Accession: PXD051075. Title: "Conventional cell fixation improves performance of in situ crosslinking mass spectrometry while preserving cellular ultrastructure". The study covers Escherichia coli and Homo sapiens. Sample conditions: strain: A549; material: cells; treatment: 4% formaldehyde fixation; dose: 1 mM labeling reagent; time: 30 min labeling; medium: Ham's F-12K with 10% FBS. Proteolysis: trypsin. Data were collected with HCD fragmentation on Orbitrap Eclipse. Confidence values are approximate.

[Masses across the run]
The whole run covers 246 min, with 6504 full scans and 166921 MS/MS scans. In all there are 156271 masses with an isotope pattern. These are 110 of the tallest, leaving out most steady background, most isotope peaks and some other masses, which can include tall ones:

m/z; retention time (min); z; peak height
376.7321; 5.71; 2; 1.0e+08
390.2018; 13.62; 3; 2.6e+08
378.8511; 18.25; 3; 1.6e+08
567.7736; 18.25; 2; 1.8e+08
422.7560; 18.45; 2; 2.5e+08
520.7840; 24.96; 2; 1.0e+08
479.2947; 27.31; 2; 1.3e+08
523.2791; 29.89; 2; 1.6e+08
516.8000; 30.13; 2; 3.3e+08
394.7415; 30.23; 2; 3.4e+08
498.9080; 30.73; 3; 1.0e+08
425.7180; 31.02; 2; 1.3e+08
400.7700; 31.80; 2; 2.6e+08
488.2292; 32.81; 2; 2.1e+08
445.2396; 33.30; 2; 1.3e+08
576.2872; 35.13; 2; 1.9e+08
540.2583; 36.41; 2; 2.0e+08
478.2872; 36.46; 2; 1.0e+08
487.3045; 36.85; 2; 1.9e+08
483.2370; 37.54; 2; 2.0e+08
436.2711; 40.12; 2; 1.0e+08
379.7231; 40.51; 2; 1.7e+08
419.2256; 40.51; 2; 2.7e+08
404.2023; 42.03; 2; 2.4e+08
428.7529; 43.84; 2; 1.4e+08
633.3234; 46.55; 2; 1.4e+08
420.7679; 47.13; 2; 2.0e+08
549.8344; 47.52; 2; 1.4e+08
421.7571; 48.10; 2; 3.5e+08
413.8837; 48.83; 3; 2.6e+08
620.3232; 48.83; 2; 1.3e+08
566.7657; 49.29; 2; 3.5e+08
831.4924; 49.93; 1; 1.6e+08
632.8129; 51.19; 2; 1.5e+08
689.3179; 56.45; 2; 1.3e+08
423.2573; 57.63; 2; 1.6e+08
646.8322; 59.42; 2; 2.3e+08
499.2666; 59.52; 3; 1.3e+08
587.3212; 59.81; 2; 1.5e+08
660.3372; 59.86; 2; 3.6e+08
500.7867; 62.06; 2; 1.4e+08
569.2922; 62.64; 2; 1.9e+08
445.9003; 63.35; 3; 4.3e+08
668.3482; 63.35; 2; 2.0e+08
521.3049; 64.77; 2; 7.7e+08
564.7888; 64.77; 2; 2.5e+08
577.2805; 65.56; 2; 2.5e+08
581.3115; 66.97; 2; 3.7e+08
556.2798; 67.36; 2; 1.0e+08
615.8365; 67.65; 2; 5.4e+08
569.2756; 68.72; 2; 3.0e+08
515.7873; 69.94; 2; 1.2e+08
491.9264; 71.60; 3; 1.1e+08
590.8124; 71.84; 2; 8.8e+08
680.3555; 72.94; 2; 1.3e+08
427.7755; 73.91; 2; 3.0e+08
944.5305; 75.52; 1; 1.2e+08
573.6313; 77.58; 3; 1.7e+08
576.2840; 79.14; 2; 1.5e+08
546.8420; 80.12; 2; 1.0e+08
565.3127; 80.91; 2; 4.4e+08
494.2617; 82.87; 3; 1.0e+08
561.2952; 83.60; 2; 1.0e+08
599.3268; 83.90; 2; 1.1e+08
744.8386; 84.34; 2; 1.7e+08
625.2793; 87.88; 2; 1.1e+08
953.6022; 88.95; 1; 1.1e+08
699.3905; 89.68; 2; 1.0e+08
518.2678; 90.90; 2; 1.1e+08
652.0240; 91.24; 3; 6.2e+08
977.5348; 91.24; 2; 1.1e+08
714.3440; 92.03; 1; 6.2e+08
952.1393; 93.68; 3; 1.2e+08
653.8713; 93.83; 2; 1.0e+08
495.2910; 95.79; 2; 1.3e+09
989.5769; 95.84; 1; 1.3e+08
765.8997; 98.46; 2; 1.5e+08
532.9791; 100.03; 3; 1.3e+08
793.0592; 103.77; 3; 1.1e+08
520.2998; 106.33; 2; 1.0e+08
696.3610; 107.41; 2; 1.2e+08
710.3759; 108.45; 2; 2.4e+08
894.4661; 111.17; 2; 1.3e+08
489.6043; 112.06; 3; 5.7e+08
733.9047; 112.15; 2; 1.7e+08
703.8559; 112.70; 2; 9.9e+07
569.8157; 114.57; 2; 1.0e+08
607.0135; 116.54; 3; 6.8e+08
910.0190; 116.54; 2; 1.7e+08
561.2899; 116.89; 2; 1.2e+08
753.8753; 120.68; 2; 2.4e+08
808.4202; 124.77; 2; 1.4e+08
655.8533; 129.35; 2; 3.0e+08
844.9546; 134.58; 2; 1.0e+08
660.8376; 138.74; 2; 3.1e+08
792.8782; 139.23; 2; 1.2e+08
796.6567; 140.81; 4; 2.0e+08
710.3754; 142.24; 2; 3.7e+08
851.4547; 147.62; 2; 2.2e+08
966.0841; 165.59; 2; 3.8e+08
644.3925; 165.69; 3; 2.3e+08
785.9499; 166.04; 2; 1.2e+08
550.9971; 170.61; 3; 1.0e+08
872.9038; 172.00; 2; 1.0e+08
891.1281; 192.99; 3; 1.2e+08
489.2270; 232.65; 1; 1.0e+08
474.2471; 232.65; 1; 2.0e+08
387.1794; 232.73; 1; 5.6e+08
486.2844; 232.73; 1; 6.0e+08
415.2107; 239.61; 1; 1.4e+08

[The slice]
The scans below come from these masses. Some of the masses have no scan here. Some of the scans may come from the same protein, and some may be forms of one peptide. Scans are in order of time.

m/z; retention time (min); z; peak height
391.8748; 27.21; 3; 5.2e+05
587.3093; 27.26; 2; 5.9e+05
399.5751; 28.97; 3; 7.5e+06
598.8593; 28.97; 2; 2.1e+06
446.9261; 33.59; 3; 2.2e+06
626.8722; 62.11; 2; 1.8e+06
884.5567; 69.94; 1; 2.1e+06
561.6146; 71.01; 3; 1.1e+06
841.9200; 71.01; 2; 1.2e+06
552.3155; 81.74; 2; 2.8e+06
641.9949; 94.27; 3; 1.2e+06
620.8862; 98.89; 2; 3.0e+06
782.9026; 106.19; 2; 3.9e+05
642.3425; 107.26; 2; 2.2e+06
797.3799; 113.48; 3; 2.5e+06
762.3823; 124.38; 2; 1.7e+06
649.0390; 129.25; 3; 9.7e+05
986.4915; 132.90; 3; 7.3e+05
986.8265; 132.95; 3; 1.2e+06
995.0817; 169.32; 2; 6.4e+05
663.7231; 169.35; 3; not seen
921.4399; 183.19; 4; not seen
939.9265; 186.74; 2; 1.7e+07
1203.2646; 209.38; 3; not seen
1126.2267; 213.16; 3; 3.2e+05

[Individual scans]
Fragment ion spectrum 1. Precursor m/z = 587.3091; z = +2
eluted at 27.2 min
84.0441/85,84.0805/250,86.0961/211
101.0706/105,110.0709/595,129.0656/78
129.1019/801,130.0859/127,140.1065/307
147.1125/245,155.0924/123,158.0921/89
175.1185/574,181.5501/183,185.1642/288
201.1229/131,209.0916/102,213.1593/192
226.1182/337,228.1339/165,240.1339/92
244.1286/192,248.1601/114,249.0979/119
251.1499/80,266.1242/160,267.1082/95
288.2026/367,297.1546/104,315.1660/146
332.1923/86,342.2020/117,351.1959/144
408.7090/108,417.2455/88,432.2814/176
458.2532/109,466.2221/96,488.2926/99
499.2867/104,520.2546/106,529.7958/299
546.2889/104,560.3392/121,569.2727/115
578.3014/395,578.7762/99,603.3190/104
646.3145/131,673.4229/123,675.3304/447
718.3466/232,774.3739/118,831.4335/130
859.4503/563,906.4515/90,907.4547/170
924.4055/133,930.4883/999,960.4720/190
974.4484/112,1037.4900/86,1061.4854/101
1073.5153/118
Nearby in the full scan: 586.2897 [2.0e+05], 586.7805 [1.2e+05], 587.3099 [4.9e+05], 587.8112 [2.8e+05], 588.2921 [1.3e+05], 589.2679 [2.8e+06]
Suggested sequence: DKAK(prop)EEELR 90%
Protein: KH domain-containing, RNA-binding, signal transduction-associated protein 1 (KHDRBS1, Q07666) (or a close relative)
Peak identities: 930.4883 [y7+] | 175.1185 [y1+] | 859.4503 [y6+] | 675.3304 [y5+] | 578.3014 [prec-H2O++] | 288.2026 [y2+] | 226.1182 [b2-H2O+] | 529.7958 [y8++] | 84.0805 [imm K-NH3] | 86.0961 [imm L/I] | 244.1286 [b2+] | 315.1660 [b3+] | 297.1546 [b3-H2O+] | 546.2889 [y4+] | 499.2867 [b4+] | 158.0921 [y1-NH3+] | 417.2455 [y3+] | 84.0441 [imm E-H2O]

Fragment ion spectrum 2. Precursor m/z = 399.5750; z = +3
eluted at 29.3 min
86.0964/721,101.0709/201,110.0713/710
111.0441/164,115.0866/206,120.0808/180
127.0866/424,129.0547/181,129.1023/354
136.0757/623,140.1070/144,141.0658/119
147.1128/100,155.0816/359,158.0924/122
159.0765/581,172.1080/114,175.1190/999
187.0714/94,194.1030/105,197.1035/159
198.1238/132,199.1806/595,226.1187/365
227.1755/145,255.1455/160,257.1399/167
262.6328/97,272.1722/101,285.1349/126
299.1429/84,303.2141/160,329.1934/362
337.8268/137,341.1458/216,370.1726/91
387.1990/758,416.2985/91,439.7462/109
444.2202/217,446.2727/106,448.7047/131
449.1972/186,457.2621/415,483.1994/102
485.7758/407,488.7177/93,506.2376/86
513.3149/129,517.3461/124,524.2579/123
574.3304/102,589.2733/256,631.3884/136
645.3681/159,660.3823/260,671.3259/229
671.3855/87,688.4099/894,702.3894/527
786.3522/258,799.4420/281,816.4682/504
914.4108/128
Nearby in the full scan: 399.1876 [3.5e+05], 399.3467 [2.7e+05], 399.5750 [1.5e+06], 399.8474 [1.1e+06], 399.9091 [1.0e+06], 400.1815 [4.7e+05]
Suggested sequence: ILGPQGNTIKR 99%
Protein: KH domain-containing, RNA-binding, signal transduction-associated protein 1 (KHDRBS1, Q07666)
Peak identities: 175.1190 [y1+] | 688.4099 [y6+] | 86.0964 [imm L/I] | 199.1806 [a2+] | 816.4682 [y7+] | 457.2621 [y8++] | 485.7758 [y9++] | 799.4420 [y7-NH3+] | 101.0709 [imm Q] | 303.2141 [y2+] | 227.1755 [b2+] | 631.3884 [y5+] | 517.3461 [y4+] | 158.0924 [y1-NH3+] | 416.2985 [y3+] | 671.3855 [y6-NH3+]
Looks chimeric with: DAPQDFHPDR/3 at m/z 399.85, with 187.0714 [b2+] | 387.1990 [y3+] | 524.2579 [y4+] | 671.3259 [y5+] | 786.3522 [y6+] | 914.4108 [y7+]

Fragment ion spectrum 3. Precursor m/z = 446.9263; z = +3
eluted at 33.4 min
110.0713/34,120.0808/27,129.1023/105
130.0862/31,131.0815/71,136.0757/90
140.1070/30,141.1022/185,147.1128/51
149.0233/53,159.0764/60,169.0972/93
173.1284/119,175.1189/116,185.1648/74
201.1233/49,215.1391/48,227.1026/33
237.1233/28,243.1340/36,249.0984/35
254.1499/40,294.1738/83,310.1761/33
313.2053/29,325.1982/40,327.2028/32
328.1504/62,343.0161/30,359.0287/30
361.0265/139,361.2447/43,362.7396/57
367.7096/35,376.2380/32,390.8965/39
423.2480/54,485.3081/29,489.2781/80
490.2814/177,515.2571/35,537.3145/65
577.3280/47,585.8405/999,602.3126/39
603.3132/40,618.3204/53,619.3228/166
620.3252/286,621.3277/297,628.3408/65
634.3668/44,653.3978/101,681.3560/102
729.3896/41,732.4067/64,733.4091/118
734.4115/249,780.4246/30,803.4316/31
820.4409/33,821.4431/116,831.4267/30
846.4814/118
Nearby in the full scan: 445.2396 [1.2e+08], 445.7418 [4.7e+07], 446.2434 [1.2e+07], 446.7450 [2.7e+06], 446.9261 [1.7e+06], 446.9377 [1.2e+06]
Suggested sequence: APPARPVK(prop)GAYR 35% / another sequence or form 65%
Protein: KH domain-containing, RNA-binding, signal transduction-associated protein 1 (KHDRBS1, Q07666), if the peptide is right
Peak identities: 585.8405 [y10++] | 141.1022 [a2+] | 846.4814 [y7+] | 175.1189 [y1+] | 169.0972 [b2+] | 136.0757 [imm Y] | 537.3145 [y9++] | 732.4067 [y6-NH3+] | 423.2480 [y11+++] | 577.3280 [y10-NH3++] | 634.3668 [y11++] | 325.1982 [internal PAR] | 390.8965 [y10+++]

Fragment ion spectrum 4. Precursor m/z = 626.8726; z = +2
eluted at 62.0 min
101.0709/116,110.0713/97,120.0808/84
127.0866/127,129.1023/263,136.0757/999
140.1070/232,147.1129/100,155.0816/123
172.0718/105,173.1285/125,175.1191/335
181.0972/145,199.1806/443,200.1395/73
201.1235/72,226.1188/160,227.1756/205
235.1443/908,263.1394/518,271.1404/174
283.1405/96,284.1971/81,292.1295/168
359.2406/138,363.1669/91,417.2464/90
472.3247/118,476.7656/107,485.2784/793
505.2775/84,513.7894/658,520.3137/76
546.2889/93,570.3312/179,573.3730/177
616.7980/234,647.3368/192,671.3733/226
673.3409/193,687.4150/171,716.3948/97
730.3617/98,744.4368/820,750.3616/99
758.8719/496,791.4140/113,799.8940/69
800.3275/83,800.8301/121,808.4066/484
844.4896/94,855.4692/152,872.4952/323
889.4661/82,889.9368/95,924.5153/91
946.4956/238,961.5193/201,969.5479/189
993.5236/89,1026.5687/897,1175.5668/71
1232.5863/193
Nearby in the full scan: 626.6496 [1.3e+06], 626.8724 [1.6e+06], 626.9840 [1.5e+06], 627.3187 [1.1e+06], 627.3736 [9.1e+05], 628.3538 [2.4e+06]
Relative to scan 2, the neutral mass is about 56.03 Da heavier. Recurring here: scan 2's b2+ and y1+. Moved by the same mass: scan 2's y2+ to 359.2406, y3+ to 472.3247, y4+ to 573.3730, y5+ to 687.4150, y6+ to 744.4368.
Suggested sequence: ILGPQGNTIK(prop)R 90%
Protein: KH domain-containing, RNA-binding, signal transduction-associated protein 1 (KHDRBS1, Q07666)
Peak identities: 1026.5687 [y9+] | 744.4368 [y6+] | 485.2784 [y8++] | 513.7894 [y9++] | 199.1806 [a2+] | 175.1191 [y1+] | 872.4952 [y7+] | 227.1756 [b2+] | 969.5479 [y8+] | 570.3312 [y10++] | 573.3730 [y4+] | 687.4150 [y5+] | 226.1188 [internal PQ] | 855.4692 [y7-NH3+] | 359.2406 [y2+] | 127.0866 [internal GP-CO] | 155.0816 [internal GP] | 472.3247 [y3+] | 101.0709 [imm Q] | 476.7656 [y8-NH3++] | 172.0718 [internal GN] | 283.1405 [internal GPQ] | 505.2775 [y9-NH3++] | 284.1971 [b3+]

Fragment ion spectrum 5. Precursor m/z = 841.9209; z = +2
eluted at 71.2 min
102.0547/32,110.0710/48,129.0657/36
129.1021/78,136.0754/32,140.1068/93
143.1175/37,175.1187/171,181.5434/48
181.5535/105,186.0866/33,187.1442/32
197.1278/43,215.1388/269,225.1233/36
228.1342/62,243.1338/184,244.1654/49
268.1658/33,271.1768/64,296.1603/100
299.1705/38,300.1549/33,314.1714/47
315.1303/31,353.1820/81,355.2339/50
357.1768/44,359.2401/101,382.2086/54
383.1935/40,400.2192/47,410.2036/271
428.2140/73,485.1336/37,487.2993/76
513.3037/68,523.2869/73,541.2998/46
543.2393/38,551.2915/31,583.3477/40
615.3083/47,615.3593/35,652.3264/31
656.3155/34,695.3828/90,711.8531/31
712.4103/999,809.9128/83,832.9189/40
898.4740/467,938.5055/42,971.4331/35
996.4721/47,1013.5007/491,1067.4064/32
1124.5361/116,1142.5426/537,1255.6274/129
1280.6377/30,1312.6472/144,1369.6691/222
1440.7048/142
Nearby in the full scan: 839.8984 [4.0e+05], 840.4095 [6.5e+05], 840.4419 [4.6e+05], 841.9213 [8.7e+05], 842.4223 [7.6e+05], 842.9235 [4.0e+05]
Suggested sequence: ELAGGLEDGEPQQK(prop)R 90%
Protein: Zinc phosphodiesterase ELAC protein 2 (ELAC2, Q9BQ52)
Peak identities: 712.4103 [y5+] | 1142.5426 [y9+] | 1013.5007 [y8+] | 898.4740 [y7+] | 410.2036 [b5-H2O+] | 215.1388 [a2+] | 1369.6691 [y12+] | 243.1338 [b2+] | 175.1187 [y1+] | 1312.6472 [y11+] | 1440.7048 [y13+] | 1255.6274 [y10+] | 1124.5361 [y9-H2O+] | 359.2401 [y2+] | 296.1603 [b3-H2O+] | 695.3828 [y5-NH3+] | 353.1820 [b4-H2O+] | 487.2993 [y3+] | 428.2140 [b5+] | 523.2869 [b6-H2O+] | 513.3037 [a6+] | 228.1342 [internal GGL] | 400.2192 [a5+] | 314.1714 [b3+] | 996.4721 [y8-NH3+] | 541.2998 [b6+] | 357.1768 [internal GGLE] | 832.9189 [prec-H2O++] | 299.1705 [internal LAGG] | 129.0657 [internal AG] | 225.1233 [b2-H2O+] | 615.3593 [y4+] | 971.4331 [b10+] | 186.0866 [internal AGG] | 300.1549 [internal GLE] | 102.0547 [a1+] | 711.8531 [y13-H2O++] | 652.3264 [b7-H2O+]

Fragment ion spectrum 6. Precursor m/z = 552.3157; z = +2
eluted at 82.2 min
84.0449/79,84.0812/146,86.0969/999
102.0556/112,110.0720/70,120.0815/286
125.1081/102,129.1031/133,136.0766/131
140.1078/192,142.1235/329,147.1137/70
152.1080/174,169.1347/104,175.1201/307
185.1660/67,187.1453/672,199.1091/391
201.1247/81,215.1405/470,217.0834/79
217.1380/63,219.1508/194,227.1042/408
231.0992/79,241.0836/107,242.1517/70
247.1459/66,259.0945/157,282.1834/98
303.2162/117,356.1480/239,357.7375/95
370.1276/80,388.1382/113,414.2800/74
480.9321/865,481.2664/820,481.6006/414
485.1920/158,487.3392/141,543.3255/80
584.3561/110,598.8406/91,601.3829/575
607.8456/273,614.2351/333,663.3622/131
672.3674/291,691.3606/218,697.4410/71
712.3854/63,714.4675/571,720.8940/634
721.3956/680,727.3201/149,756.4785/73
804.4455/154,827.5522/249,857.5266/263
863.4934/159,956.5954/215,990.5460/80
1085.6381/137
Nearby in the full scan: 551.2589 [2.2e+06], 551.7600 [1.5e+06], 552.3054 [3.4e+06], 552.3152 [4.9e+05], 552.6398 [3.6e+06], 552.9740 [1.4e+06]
Suggested sequence: ISVLGK(prop)GSMR 40% / another sequence or form 60%
Protein: KH domain-containing, RNA-binding, signal transduction-associated protein 1 (KHDRBS1, Q07666), if the peptide is right
Peak identities: 86.0969 [imm L/I] | 175.1201 [y1+] | 691.3606 [y6+] | 804.4455 [y7+] | 282.1834 [b3-H2O+] | 201.1247 [b2+] | 990.5460 [y9+]

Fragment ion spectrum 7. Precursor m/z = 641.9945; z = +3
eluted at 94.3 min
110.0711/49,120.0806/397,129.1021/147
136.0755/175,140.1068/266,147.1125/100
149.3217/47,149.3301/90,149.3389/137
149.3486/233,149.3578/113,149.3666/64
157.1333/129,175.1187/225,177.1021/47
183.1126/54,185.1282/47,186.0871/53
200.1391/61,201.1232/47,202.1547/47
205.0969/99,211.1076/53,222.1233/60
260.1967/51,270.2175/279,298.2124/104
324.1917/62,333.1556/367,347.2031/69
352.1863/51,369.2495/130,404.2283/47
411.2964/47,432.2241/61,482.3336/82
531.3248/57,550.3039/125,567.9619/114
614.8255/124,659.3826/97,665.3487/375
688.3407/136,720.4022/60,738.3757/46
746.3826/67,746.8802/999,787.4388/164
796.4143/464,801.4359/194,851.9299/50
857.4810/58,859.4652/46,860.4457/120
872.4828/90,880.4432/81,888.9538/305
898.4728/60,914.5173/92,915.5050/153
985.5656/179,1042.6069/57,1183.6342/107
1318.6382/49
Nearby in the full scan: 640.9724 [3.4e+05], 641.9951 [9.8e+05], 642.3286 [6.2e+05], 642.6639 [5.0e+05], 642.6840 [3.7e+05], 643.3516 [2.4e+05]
Suggested sequence: FGQVYTEAK(prop)RPPGFDR 85% / another sequence or form 15%
Protein: Dolichyl-diphosphooligosaccharide--protein glycosyltransferase subunit STT3A (STT3A, P46977)
Peak identities: 746.8802 [y12++] | 796.4143 [y13++] | 120.0806 [imm F] | 665.3487 [y11++] | 333.1556 [b3+] | 888.9538 [y15++] | 175.1187 [y1+] | 136.0755 [imm Y] | 688.3407 [y6+] | 550.3039 [y9++] | 614.8255 [y10++] | 860.4457 [y14++] | 205.0969 [b2+] | 880.4432 [y15-NH3++] | 432.2241 [b4+] | 186.0871 [internal GQ] | 851.9299 [y14-NH3++] | 404.2283 [a4+] | 177.1021 [a2+]

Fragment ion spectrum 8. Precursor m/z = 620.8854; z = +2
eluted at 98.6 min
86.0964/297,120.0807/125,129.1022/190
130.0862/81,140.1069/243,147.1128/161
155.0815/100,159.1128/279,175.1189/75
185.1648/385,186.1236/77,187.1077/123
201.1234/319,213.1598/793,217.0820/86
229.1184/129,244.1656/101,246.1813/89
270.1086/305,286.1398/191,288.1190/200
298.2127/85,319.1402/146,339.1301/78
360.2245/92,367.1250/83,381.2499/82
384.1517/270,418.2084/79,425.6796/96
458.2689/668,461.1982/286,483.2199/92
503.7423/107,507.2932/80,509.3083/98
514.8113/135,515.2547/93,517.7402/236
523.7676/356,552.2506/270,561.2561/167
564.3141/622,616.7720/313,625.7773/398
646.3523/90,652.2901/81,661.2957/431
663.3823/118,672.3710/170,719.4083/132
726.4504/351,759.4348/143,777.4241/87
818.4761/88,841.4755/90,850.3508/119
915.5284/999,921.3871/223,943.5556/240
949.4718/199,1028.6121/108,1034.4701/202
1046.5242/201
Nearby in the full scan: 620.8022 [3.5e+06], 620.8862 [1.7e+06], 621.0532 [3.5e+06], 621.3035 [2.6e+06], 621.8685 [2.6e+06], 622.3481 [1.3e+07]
Suggested sequence: VLIPVK(prop)QYPK 90%
Protein: KH domain-containing, RNA-binding, signal transduction-associated protein 1 (KHDRBS1, Q07666) (or a close relative)
Peak identities: 915.5284 [y7+] | 213.1598 [b2+] | 458.2689 [y7++] | 185.1648 [a2+] | 86.0964 [imm L/I] | 129.1022 [y1-H2O+] | 672.3710 [internal PVK(prop)QY] | 147.1128 [y1+] | 514.8113 [y8++] | 719.4083 [y5+] | 1028.6121 [y8+] | 244.1656 [y2+] | 509.3083 [internal PVK(prop)Q] | 818.4761 [y6+] | 381.2499 [internal PVK(prop)] | 130.0862 [y1-NH3+]

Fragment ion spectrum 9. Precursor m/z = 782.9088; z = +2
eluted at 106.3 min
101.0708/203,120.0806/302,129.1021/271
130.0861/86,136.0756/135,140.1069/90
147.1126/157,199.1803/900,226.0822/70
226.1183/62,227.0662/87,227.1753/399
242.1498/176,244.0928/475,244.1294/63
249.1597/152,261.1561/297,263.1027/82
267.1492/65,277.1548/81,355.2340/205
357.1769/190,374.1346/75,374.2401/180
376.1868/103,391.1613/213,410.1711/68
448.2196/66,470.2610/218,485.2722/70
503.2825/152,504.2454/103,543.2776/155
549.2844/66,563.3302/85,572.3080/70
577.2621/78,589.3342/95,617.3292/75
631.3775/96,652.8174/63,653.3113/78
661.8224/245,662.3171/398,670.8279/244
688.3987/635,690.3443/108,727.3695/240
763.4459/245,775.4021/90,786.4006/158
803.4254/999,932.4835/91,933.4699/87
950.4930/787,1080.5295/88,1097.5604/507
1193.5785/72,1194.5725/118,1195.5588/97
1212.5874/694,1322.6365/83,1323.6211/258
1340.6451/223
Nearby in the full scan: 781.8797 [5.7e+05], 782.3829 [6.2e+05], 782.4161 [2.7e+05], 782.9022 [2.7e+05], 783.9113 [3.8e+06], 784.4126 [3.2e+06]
Suggested sequence: K(prop)GDKGFESPRPYK 40% / another sequence or form 60%
Protein: Transcription initiation factor TFIID subunit 2 (TAF2, Q6P1X5), if the peptide is right
Peak identities: 120.0806 [imm F] | 129.1021 [y1-H2O+] | 357.1769 [b3+] | 242.1498 [b2+] | 147.1126 [y1+] | 136.0756 [imm Y] | 130.0861 [y1-NH3+] | 563.3302 [y4+] | 485.2722 [b4+]

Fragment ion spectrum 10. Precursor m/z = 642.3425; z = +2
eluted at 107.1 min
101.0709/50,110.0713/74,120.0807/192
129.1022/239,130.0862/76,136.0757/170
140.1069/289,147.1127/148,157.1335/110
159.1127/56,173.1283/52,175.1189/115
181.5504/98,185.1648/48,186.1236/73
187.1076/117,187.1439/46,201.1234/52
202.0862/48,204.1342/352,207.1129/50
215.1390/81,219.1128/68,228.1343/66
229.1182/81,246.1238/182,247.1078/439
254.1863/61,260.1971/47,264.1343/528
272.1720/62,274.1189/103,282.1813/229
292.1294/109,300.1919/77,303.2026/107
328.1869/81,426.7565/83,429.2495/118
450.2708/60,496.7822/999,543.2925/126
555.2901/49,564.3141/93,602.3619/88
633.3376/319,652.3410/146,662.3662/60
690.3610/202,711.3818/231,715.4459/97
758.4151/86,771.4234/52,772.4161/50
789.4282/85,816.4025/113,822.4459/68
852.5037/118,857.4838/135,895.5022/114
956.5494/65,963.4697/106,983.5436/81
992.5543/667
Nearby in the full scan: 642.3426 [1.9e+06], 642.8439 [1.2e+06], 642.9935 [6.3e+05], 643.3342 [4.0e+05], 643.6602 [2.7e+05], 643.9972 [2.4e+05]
Suggested sequence: QYPK(prop)FNFVGK 90%
Protein: KH domain-containing, RNA-binding, signal transduction-associated protein 1 (KHDRBS1, Q07666) (or a close relative)
Peak identities: 496.7822 [y8++] | 992.5543 [y8+] | 264.1343 [a2+] | 204.1342 [y2+] | 633.3376 [prec-H2O++] | 129.1022 [y1-H2O+] | 711.3818 [y6+] | 282.1813 [internal PK(prop)] | 690.3610 [internal PK(prop)FNF] | 120.0807 [imm F] | 136.0757 [imm Y] | 147.1127 [y1+] | 543.2925 [internal PK(prop)FN] | 429.2495 [internal PK(prop)F] | 187.1076 [y2-NH3+] | 895.5022 [y7+] | 816.4025 [b6-H2O+] | 292.1294 [b2+] | 303.2026 [y3+] | 963.4697 [b7-H2O+] | 274.1189 [b2-H2O+] | 564.3141 [y5+] | 789.4282 [internal PK(prop)FNFV] | 130.0862 [y1-NH3+] | 186.1236 [y2-H2O+] | 254.1863 [internal PK(prop)-CO] | 450.2708 [y4+] | 101.0709 [a1+] | 555.2901 [b4-H2O+]

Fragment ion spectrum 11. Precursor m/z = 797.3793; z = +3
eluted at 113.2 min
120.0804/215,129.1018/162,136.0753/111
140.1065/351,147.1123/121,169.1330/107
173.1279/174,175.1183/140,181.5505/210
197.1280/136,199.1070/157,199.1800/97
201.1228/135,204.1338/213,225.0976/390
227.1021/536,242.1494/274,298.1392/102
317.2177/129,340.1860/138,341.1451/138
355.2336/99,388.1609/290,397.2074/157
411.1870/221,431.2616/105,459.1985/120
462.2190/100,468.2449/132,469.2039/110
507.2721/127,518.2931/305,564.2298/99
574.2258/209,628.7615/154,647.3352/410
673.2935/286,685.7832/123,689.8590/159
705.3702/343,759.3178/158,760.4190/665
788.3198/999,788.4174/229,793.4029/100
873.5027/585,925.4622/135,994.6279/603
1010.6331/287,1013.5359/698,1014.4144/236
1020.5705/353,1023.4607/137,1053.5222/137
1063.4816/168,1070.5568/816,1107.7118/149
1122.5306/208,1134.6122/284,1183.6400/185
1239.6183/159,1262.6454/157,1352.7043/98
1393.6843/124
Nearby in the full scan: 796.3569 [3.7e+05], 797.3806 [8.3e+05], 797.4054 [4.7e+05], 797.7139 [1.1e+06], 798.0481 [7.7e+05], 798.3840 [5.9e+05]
Suggested sequence: SHYADVDPENQNFLLESNLGK 99%
Protein: Sodium-coupled neutral amino acid symporter 2 (SLC38A2, Q96QD8)
Peak identities: 788.3198 [b7+] | 760.4190 [y7+] | 873.5027 [y8+] | 227.1021 [internal PE] | 647.3352 [y6+] | 225.0976 [b2+] | 1020.5705 [y9+] | 518.2931 [y5+] | 388.1609 [b3+] | 673.2935 [b6+] | 1134.6122 [y10+] | 1014.4144 [b9+] | 120.0804 [imm F] | 204.1338 [y2+] | 574.2258 [b5+] | 129.1018 [y1-H2O+] | 759.3178 [b13++] | 199.1070 [internal PE-CO] | 628.7615 [b11++] | 341.1451 [internal PEN] | 317.2177 [y3+] | 685.7832 [b12++] | 147.1123 [y1+] | 459.1985 [b4+] | 136.0753 [imm Y] | 469.2039 [internal PENQ] | 431.2616 [y4+] | 793.4029 [y14-NH3++]

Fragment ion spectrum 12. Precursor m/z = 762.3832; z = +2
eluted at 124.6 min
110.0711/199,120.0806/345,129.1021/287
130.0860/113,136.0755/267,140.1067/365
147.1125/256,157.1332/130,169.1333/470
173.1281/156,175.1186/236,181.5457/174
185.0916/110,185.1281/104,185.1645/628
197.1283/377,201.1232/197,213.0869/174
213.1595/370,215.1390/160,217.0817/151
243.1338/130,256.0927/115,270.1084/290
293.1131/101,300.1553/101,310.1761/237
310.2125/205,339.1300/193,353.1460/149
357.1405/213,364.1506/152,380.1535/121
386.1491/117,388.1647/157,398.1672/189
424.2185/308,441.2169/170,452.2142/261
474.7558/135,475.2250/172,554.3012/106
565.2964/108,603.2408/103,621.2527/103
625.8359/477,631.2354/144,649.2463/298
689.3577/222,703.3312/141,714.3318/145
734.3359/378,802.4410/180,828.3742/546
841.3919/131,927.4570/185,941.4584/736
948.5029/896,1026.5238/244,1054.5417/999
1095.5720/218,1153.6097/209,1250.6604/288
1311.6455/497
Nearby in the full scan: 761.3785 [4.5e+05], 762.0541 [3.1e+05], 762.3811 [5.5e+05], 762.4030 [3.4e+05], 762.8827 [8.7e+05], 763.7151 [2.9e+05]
Suggested sequence: EGSPVLLNC(cam)LMYK 99%
Protein: Dolichyl-diphosphooligosaccharide--protein glycosyltransferase subunit STT3A (STT3A, P46977)
Peak identities: 1054.5417 [y8+] | 941.4584 [y7+] | 828.3742 [y6+] | 625.8359 [y10++] | 1250.6604 [y10+] | 129.1021 [y1-H2O+] | 136.0755 [imm Y] | 452.2142 [b5-H2O+] | 147.1125 [y1+] | 310.1761 [y2+] | 1153.6097 [y9+] | 310.2125 [internal PVL] | 441.2169 [y3+] | 388.1647 [internal LNC(cam)] | 353.1460 [b4-H2O+] | 714.3318 [y5+] | 256.0927 [b3-H2O+] | 130.0860 [y1-NH3+] | 565.2964 [b6-H2O+] | 554.3012 [y4+]

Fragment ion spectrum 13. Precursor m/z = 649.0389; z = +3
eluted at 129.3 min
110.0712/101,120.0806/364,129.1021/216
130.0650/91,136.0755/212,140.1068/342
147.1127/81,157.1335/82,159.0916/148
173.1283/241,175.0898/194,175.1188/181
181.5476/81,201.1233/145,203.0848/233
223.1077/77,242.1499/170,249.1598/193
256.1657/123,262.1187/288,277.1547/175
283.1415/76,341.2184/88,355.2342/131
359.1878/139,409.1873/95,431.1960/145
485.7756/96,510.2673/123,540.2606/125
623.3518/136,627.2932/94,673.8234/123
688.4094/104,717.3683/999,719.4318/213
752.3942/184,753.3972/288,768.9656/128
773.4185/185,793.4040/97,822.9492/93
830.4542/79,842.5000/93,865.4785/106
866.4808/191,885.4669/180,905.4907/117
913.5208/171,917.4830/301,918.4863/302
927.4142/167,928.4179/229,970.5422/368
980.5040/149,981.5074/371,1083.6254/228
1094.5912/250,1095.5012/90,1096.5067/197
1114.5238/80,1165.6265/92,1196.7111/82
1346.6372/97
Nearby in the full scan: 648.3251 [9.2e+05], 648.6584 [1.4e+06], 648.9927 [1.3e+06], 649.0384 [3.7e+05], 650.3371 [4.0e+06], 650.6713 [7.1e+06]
Relative to scan 2, this peptide measures about 748.39 Da heavier. Shared peaks include that scan's y1+, y6+ and y9++.
Suggested sequence: FNFVGK(prop)ILGPQGNTIKR 85% / another sequence or form 15%
Protein: KH domain-containing, RNA-binding, signal transduction-associated protein 1 (KHDRBS1, Q07666)
Peak identities: 970.5422 [y9+] | 120.0806 [imm F] | 262.1187 [b2+] | 1083.6254 [y10+] | 719.4318 [y13++] | 175.1188 [y1+] | 913.5208 [y8+] | 355.2342 [internal GK(prop)I] | 768.9656 [y14++] | 688.4094 [y6+] | 485.7756 [y9++] | 409.1873 [b3+] | 842.5000 [y15++] | 341.2184 [internal VGK(prop)] | 1196.7111 [y11+] | 283.1415 [internal GPQ]

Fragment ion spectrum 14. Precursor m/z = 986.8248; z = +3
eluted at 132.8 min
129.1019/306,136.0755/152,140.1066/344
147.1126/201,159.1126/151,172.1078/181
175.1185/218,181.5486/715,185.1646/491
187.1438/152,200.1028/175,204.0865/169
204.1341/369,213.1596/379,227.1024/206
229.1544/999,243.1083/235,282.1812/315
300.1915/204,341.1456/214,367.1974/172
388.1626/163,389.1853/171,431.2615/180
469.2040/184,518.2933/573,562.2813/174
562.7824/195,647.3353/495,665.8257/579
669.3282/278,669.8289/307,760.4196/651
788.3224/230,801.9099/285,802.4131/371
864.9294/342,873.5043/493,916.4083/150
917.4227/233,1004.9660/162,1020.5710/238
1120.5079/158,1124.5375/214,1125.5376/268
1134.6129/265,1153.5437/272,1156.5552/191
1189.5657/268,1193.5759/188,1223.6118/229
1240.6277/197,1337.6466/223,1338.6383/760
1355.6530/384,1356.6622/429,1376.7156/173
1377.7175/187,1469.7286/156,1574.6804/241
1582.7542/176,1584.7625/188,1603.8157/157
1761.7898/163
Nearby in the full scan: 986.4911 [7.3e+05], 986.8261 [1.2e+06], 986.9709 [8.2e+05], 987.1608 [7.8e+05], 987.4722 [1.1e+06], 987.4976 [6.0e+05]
Suggested sequence: QAALK(cam)SHYADVDPENQNFLLESNLGK 50% / QAALKSH(cam)YADVDPENQNFLLESNLGK 15% / QAALKSHYAD(cam)VDPENQNFLLESNLGK 5% / another sequence or form 30%
The site of the modification is ambiguous.
Protein: Sodium-coupled neutral amino acid symporter 2 (SLC38A2, Q96QD8), if the peptide is right
Peak identities, assuming the first: 1338.6383 [b12-H2O+] | 760.4196 [y7+] | 518.2933 [y5+] | 647.3353 [y6+] | 873.5043 [y8+] | 1356.6622 [b12+] | 802.4131 [y14++ iso1] | 204.1341 [y2+] | 669.8289 [b12-H2O++] | 129.1019 [y1-H2O+] | 801.9099 [y14++] | 1125.5376 [b10-NH3+] | 1134.6129 [y10+] | 1020.5710 [y9+] | 243.1083 [internal NQ] | 1223.6118 [b11-H2O+] | 341.1456 [internal PEN] | 1124.5375 [b10-H2O+] | 227.1024 [internal PE] | 300.1915 [y3-NH3+] | 147.1126 [y1+] | 562.7824 [b10-H2O++] | 1377.7175 [y12+ iso1] | 469.2040 [internal PENQ] | 172.1078 [a2+] | 431.2615 [y4+] | 1582.7542 [b14+] | 200.1028 [b2+] | 1376.7156 [y12+] | 367.1974 [b4-NH3+] | 388.1626 [internal SHY] | 136.0755 [imm Y] | 159.1126 [y3++]

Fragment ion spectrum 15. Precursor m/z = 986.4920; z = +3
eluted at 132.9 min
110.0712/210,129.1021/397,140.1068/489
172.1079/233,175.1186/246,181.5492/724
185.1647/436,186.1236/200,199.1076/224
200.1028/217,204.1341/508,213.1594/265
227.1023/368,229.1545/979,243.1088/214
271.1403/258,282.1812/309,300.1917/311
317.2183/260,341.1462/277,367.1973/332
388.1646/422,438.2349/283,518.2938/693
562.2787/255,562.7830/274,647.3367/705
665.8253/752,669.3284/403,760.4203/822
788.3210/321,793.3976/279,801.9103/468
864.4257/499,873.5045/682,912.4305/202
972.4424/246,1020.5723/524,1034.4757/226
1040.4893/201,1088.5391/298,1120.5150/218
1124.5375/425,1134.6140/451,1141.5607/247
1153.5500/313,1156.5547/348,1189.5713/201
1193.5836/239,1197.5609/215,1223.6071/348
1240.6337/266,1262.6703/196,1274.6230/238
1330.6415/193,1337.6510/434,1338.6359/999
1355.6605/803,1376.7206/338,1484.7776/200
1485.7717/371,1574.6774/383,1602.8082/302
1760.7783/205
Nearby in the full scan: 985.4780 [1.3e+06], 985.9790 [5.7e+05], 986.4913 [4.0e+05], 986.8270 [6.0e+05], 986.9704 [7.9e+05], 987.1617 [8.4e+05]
Relative to scan 11, this peptide measures about 567.34 Da heavier. The peaks in common include that scan's y2+, y3+, y5+, y6+, y7+, y8+, y9+ and y10+. Moved by the same mass, divided by the ion's charge: scan 11's b5+ to 1141.5607 (b10+ here), b6+ to 1240.6337 (b11+ here), b7+ to 1355.6605 (b12+ here), b11++ to 912.4305 (b16++ here).
Suggested sequence: QAALK(prop)SHYADVDPENQNFLLESNLGK 85% / another sequence or form 15%
Protein: Sodium-coupled neutral amino acid symporter 2 (SLC38A2, Q96QD8)
Peak identities: 1338.6359 [b12-NH3+] | 760.4203 [y7+] | 1355.6605 [b12+] | 647.3367 [y6+] | 518.2938 [y5+] | 873.5045 [y8+] | 1020.5723 [y9+] | 204.1341 [y2+] | 801.9103 [y14++] | 1134.6140 [y10+] | 1337.6510 [b12-H2O+] | 1124.5375 [b10-NH3+] | 388.1646 [internal SHY] | 669.3284 [b12-H2O++] | 129.1021 [y1-H2O+] | 227.1023 [internal PE] | 1223.6071 [b11-NH3+] | 1376.7206 [y12+] | 367.1973 [b4-NH3+] | 300.1917 [y3-NH3+] | 1602.8082 [y14+] | 793.3976 [y14-NH3++] | 341.1462 [internal PEN] | 562.7830 [b10-H2O++ iso1] | 1240.6337 [b11+] | 317.2183 [y3+] | 271.1403 [b3+] | 562.2787 [b10-H2O++] | 1141.5607 [b10+] | 172.1079 [a2+] | 1034.4757 [b18-NH3++] | 199.1076 [internal PE-CO] | 200.1028 [b2+] | 243.1088 [internal NQ] | 110.0712 [imm H] | 912.4305 [b16++] | 186.1236 [y2-H2O+] | 1262.6703 [y11+]

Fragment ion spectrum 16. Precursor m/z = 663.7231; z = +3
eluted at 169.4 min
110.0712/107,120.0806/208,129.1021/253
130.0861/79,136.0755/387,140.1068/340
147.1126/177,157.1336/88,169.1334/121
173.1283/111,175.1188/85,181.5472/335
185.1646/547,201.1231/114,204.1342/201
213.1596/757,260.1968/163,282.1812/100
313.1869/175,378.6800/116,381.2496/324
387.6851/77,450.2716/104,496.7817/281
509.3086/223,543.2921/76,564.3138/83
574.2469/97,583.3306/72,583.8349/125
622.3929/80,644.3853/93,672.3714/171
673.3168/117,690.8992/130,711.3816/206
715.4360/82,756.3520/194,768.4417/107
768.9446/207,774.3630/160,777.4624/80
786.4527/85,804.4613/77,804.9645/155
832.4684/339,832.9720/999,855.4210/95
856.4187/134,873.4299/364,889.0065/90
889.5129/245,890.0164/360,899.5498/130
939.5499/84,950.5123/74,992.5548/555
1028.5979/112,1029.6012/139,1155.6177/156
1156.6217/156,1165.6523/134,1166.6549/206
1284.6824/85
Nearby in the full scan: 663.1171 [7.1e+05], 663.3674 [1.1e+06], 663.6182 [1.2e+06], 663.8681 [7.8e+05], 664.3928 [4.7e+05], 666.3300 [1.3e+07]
Against scan 10, this peptide measures about 705.48 Da heavier. The peaks in common include scan 10's y1+, y2+, y4+, y5+, y6+, y8+ and y8++.
Suggested sequence: VLIPVK(prop)QYPK(prop)FNFVGK 85% / another sequence or form 15%
Protein: KH domain-containing, RNA-binding, signal transduction-associated protein 1 (KHDRBS1, Q07666) (or a close relative)
Peak identities: 213.1596 [b2+] | 992.5548 [y8+] | 185.1646 [a2+] | 136.0755 [imm Y] | 832.4684 [y13++] | 381.2496 [internal PVK(prop)] | 496.7817 [y8++] | 129.1021 [y1-H2O+] | 509.3086 [internal PVK(prop)Q] | 120.0806 [imm F] | 711.3816 [y6+] | 204.1342 [y2+] | 147.1126 [y1+] | 672.3714 [internal PVK(prop)QY] | 1156.6217 [y9+ iso1] | 1155.6177 [y9+] | 450.2716 [y4+] | 889.0065 [y14++] | 564.3138 [y5+] | 130.0861 [y1-NH3+] | 543.2921 [internal PK(prop)FN]

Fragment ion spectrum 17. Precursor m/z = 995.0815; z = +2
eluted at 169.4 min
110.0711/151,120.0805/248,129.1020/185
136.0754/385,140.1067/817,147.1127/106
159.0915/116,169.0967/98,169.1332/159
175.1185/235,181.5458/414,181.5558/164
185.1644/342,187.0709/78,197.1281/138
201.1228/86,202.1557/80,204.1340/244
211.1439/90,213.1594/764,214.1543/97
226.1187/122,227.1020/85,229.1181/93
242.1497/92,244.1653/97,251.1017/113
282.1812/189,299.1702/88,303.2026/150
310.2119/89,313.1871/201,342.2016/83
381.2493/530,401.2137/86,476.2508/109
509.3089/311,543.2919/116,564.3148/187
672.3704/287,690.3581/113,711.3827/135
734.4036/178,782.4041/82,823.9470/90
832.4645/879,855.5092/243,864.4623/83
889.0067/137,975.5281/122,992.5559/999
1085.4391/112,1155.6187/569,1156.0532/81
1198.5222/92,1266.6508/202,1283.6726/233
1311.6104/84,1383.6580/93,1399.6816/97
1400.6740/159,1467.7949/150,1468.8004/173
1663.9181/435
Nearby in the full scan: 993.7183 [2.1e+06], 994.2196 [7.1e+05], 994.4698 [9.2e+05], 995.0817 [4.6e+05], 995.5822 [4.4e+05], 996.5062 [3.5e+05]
The same neutral mass as scan 16, in a different charge state and at about the same time. The peaks in common include that scan's y1+, y2+, y5+, y6+, y8+, y9+, y13++ and y14++.
Suggested sequence: VLIPVK(prop)QYPK(prop)FNFVGK 90%
Protein: KH domain-containing, RNA-binding, signal transduction-associated protein 1 (KHDRBS1, Q07666) (or a close relative)
Peak identities: 992.5559 [y8+] | 832.4645 [y13++] | 213.1594 [b2+] | 1155.6187 [y9+] | 381.2493 [internal PVK(prop)] | 1663.9181 [y13+] | 136.0754 [imm Y] | 185.1644 [a2+] | 509.3089 [internal PVK(prop)Q] | 672.3704 [internal PVK(prop)QY] | 120.0805 [imm F] | 204.1340 [y2+] | 1283.6726 [y10+] | 1266.6508 [y10-NH3+] | 313.1871 [internal K(prop)Q] | 282.1812 [internal PK(prop)] | 564.3148 [y5+] | 129.1020 [y1-H2O+] | 734.4036 [y11++] | 1468.8004 [y11+ iso1] | 169.1332 [internal PV-CO] | 303.2026 [y3+] | 1467.7949 [y11+] | 197.1281 [internal PV] | 889.0067 [y14++] | 711.3827 [y6+] | 975.5281 [y8-NH3+] | 543.2919 [internal PK(prop)FN] | 690.3581 [internal PK(prop)FNF] | 476.2508 [internal K(prop)QY] | 147.1127 [y1+] | 823.9470 [y13-NH3++] | 211.1439 [internal IP] | 310.2119 [internal IPV]

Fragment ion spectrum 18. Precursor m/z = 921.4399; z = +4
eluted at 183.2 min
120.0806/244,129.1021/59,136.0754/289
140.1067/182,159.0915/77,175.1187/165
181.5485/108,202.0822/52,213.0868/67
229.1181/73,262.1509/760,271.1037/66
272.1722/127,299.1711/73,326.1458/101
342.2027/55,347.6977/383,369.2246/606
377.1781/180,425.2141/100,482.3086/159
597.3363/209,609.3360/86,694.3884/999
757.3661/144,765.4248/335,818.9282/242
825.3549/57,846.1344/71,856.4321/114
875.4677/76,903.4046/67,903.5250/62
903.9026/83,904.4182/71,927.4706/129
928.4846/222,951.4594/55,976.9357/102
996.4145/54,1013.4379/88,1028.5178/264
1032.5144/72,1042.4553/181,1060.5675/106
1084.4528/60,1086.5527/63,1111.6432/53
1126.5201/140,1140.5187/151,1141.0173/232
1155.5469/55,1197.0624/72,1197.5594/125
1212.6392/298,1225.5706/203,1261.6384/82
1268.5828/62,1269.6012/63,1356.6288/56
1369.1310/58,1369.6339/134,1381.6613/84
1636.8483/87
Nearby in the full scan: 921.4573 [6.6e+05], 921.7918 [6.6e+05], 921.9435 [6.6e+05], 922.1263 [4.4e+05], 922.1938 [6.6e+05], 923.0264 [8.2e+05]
Suggested sequence: QALQRVYGC(cam)SFLPVGETTQC(cam)PSYAREGPC(cam)PPR with an M+1 precursor 55% / another sequence or form 45%
Protein: WD repeat-containing protein 81 (WDR81, Q562E7), if the peptide is right
Peak identities: 369.2246 [y3+] | 136.0754 [imm Y] | 120.0806 [imm F] | 597.3363 [b5+] | 175.1187 [y1+] | 1369.6339 [y12-NH3+] | 272.1722 [y2+] | 1197.5594 [b21++ iso1] | 299.1711 [b5++] | 1197.0624 [b21++] | 951.4594 [y8-NH3+]

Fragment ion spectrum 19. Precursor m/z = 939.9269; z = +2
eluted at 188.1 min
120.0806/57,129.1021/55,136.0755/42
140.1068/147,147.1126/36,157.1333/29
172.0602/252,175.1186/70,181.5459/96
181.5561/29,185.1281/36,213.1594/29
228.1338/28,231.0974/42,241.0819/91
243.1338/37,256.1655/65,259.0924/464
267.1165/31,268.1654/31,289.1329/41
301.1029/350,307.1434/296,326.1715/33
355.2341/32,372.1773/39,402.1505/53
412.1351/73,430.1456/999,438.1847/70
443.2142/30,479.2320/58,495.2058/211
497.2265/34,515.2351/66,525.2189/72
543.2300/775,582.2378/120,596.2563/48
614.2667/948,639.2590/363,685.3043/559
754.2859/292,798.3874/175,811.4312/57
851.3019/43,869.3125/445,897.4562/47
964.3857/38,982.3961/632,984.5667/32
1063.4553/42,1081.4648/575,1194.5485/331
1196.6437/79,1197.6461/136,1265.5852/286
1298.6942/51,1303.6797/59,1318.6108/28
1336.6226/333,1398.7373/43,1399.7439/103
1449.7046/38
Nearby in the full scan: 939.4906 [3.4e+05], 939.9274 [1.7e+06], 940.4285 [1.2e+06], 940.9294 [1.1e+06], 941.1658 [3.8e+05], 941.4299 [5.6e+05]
Suggested sequence: no confident match

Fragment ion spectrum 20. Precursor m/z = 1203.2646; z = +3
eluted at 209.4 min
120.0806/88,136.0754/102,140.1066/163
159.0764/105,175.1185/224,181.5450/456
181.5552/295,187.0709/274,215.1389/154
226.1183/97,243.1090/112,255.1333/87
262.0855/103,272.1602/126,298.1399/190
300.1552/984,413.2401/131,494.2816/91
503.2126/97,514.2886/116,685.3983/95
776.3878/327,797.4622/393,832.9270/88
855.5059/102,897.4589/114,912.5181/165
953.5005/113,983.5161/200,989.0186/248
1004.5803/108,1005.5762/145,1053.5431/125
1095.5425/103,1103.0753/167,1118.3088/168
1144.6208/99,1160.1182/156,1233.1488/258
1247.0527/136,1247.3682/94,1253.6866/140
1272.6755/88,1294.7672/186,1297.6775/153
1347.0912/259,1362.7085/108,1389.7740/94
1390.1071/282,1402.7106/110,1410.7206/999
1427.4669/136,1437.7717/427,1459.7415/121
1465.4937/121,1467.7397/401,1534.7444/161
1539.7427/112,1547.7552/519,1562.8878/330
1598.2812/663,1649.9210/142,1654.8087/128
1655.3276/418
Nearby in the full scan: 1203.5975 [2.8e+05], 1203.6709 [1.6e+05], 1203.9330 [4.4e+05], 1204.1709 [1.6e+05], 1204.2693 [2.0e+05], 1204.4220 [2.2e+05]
Suggested sequence: DAIITC(cam)NPEEFIVEALQLPNFQQSVQEYRR 99%
Protein: Zinc phosphodiesterase ELAC protein 2 (ELAC2, Q9BQ52)
Peak identities: 1410.7206 [y23++] | 300.1552 [b3+] | 1598.2812 [y26++] | 1547.7552 [y25++] | 1467.7397 [y24++] | 776.3878 [y12++] | 187.0709 [b2+] | 1233.1488 [y20++] | 989.0186 [y16++] | 175.1185 [y1+] | 1103.0753 [y18++] | 1534.7444 [y12-NH3+] | 215.1389 [internal IT] | 1297.6775 [y21++] | 413.2401 [b4+] | 1654.8087 [y27++] | 272.1602 [a3+] | 1053.5431 [y17++] | 514.2886 [b5+] | 953.5005 [y15++] | 159.0764 [a2+] | 262.0855 [internal TC(cam)] | 136.0754 [imm Y] | 503.2126 [internal PEEF] | 494.2816 [y3+] | 120.0806 [imm F] | 832.9270 [y13++]

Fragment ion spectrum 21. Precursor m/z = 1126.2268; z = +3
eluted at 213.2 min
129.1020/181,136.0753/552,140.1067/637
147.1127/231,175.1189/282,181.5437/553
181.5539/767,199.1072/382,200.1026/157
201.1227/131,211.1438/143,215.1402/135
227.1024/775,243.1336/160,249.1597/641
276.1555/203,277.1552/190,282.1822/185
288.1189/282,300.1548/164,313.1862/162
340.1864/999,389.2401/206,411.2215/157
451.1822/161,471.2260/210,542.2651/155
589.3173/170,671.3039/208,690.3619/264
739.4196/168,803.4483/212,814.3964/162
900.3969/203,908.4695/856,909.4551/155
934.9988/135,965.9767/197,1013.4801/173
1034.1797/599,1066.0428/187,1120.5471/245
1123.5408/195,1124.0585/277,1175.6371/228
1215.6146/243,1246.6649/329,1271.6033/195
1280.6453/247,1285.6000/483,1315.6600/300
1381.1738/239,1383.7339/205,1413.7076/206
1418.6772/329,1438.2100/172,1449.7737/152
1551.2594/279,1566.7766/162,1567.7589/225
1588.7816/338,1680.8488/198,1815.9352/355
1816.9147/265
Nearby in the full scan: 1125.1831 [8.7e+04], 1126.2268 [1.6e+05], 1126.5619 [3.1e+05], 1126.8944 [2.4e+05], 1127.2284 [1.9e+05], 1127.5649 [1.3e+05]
Suggested sequence: YLPELMAEK(prop)DSLDPSFTHAMQLLTAEIEK 90%
Protein: KH domain-containing, RNA-binding, signal transduction-associated protein 1 (KHDRBS1, Q07666)
Peak identities: 340.1864 [internal LPE] | 908.4695 [y16++] | 249.1597 [a2+] | 1034.1797 [y27+++] | 136.0753 [imm Y] | 1815.9352 [y16+] | 1246.6649 [y11+] | 1315.6600 [y23++] | 1551.2594 [b27++] | 690.3619 [y6+] | 1120.5471 [prec-NH3+++] | 1215.6146 [y21++] | 1381.1738 [y24++] | 147.1127 [y1+] | 1175.6371 [y10+] | 803.4483 [y7+] | 471.2260 [internal PELM] | 671.3039 [internal PELMAE] | 389.2401 [y3+] | 1383.7339 [y12+] | 276.1555 [y2+] | 965.9767 [y17++] | 1123.5408 [y20++] | 1271.6033 [y22-NH3++] | 277.1552 [b2+] | 1066.0428 [y19++] | 129.1020 [y1-H2O+] | 589.3173 [y5+] | 542.2651 [internal PELMA]

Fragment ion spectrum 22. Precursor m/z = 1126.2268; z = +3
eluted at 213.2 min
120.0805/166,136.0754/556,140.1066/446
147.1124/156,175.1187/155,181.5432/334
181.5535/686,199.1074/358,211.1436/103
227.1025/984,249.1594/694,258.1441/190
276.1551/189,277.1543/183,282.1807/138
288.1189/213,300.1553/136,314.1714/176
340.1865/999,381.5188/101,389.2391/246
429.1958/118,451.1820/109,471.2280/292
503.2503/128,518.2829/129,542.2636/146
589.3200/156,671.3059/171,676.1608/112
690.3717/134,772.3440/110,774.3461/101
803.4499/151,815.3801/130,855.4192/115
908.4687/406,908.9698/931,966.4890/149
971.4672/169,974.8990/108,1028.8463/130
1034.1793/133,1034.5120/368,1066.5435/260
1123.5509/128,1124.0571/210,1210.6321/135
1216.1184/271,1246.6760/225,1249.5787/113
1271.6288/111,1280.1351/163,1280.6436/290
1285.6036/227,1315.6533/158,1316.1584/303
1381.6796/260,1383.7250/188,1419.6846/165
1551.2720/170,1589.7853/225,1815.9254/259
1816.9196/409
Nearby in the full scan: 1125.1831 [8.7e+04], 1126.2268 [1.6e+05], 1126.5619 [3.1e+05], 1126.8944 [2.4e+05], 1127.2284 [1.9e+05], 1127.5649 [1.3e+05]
The same precursor as scan 21 and at about the same time. The peaks in common include that scan's y7+, y11+, y12+, y16+, y16++, y20++, y23++ and y27+++.
Suggested sequence: YLPELMAEK(prop)DSLDPSFTHAMQLLTAEIEK 90%
Protein: KH domain-containing, RNA-binding, signal transduction-associated protein 1 (KHDRBS1, Q07666)
Peak identities: 340.1865 [internal LPE] | 249.1594 [a2+] | 136.0754 [imm Y] | 1816.9196 [y16+ iso1] | 908.4687 [y16++] | 1034.5120 [y27+++ iso1] | 1316.1584 [y23++ iso1] | 471.2280 [internal PELM] | 1280.6436 [y22++ iso1] | 1815.9254 [y16+] | 389.2391 [y3+] | 1246.6760 [y11+] | 1124.0571 [y20++ iso1] | 258.1441 [y2-H2O+] | 276.1551 [y2+] | 1383.7250 [y12+] | 277.1543 [b2+] | 314.1714 [internal AEI] | 671.3059 [internal PELMAE] | 1551.2720 [b27++] | 120.0805 [imm F] | 1280.1351 [y22++] | 1315.6533 [y23++] | 147.1124 [y1+] | 589.3200 [y5+] | 803.4499 [y7+] | 542.2636 [internal PELMA] | 690.3717 [y6+] | 1034.1793 [y27+++] | 518.2829 [y4+] | 1123.5509 [y20++] | 503.2503 [b4+] | 429.1958 [internal EK(prop)D] | 1271.6288 [y22-NH3++]

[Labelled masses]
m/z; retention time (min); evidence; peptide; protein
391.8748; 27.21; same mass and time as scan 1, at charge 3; DKAK(prop)EEELR; KHDRBS1 (or a close relative)
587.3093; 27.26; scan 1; DKAK(prop)EEELR; KHDRBS1 (or a close relative)
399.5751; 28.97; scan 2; ILGPQGNTIKR; KHDRBS1
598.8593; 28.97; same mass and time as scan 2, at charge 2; ILGPQGNTIKR; KHDRBS1
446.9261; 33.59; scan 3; APPARPVK(prop)GAYR (only a guess); KHDRBS1, if the peptide is right
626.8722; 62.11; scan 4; ILGPQGNTIK(prop)R; KHDRBS1
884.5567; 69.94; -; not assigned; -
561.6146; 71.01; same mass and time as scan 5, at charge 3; ELAGGLEDGEPQQK(prop)R; ELAC2
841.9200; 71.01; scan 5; ELAGGLEDGEPQQK(prop)R; ELAC2
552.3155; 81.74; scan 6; ISVLGK(prop)GSMR (only a guess); KHDRBS1, if the peptide is right
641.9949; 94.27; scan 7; FGQVYTEAK(prop)RPPGFDR; STT3A
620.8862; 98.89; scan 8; VLIPVK(prop)QYPK; KHDRBS1 (or a close relative)
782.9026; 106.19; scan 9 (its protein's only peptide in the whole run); K(prop)GDKGFESPRPYK (only a guess); TAF2, if the peptide is right (rests on one peptide)
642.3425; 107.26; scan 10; QYPK(prop)FNFVGK; KHDRBS1 (or a close relative)
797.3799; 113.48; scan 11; SHYADVDPENQNFLLESNLGK; SLC38A2
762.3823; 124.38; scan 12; EGSPVLLNC(cam)LMYK; STT3A
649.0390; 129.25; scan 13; FNFVGK(prop)ILGPQGNTIKR; KHDRBS1
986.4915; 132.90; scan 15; QAALK(prop)SHYADVDPENQNFLLESNLGK; SLC38A2
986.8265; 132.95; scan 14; QAALK(cam)SHYADVDPENQNFLLESNLGK (only a guess); SLC38A2, if the peptide is right
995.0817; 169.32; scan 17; VLIPVK(prop)QYPK(prop)FNFVGK; KHDRBS1 (or a close relative)
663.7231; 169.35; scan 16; VLIPVK(prop)QYPK(prop)FNFVGK; KHDRBS1 (or a close relative)
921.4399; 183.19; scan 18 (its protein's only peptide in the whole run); QALQRVYGC(cam)SFLPVGETTQC(cam)PSYAREGPC(cam)PPR with an M+1 precursor (uncertain); WDR81, if the peptide is right (rests on one peptide)
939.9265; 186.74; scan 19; not assigned; -
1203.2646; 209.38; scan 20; DAIITC(cam)NPEEFIVEALQLPNFQQSVQEYRR; ELAC2
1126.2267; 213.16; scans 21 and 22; YLPELMAEK(prop)DSLDPSFTHAMQLLTAEIEK; KHDRBS1

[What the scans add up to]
- Scans 1, 2, 4, 8, 10, 13, 16, 17, 21 and 22: 7 peptides of KH domain-containing, RNA-binding, signal transduction-associated protein 1 (KHDRBS1, Q07666). These scans cover residues 103-131, 160-186 and 205-213 of its 443 residues. 4 of the peptides could also come from a close relative. Scans 3 and 6 may belong here too.
- Scans 5 and 20: 2 peptides of Zinc phosphodiesterase ELAC protein 2 (ELAC2, Q9BQ52). These scans cover residues 436-465 and 798-812 of its 826 residues.
- Scans 7 and 12: 2 peptides of Dolichyl-diphosphooligosaccharide--protein glycosyltransferase subunit STT3A (STT3A, P46977). These scans cover residues 629-641 and 647-662 of its 705 residues.
- Scans 11 and 15: 2 peptides of Sodium-coupled neutral amino acid symporter 2 (SLC38A2, Q96QD8). These scans cover residues 34-59 of its 506 residues. Scan 14 may belong here too.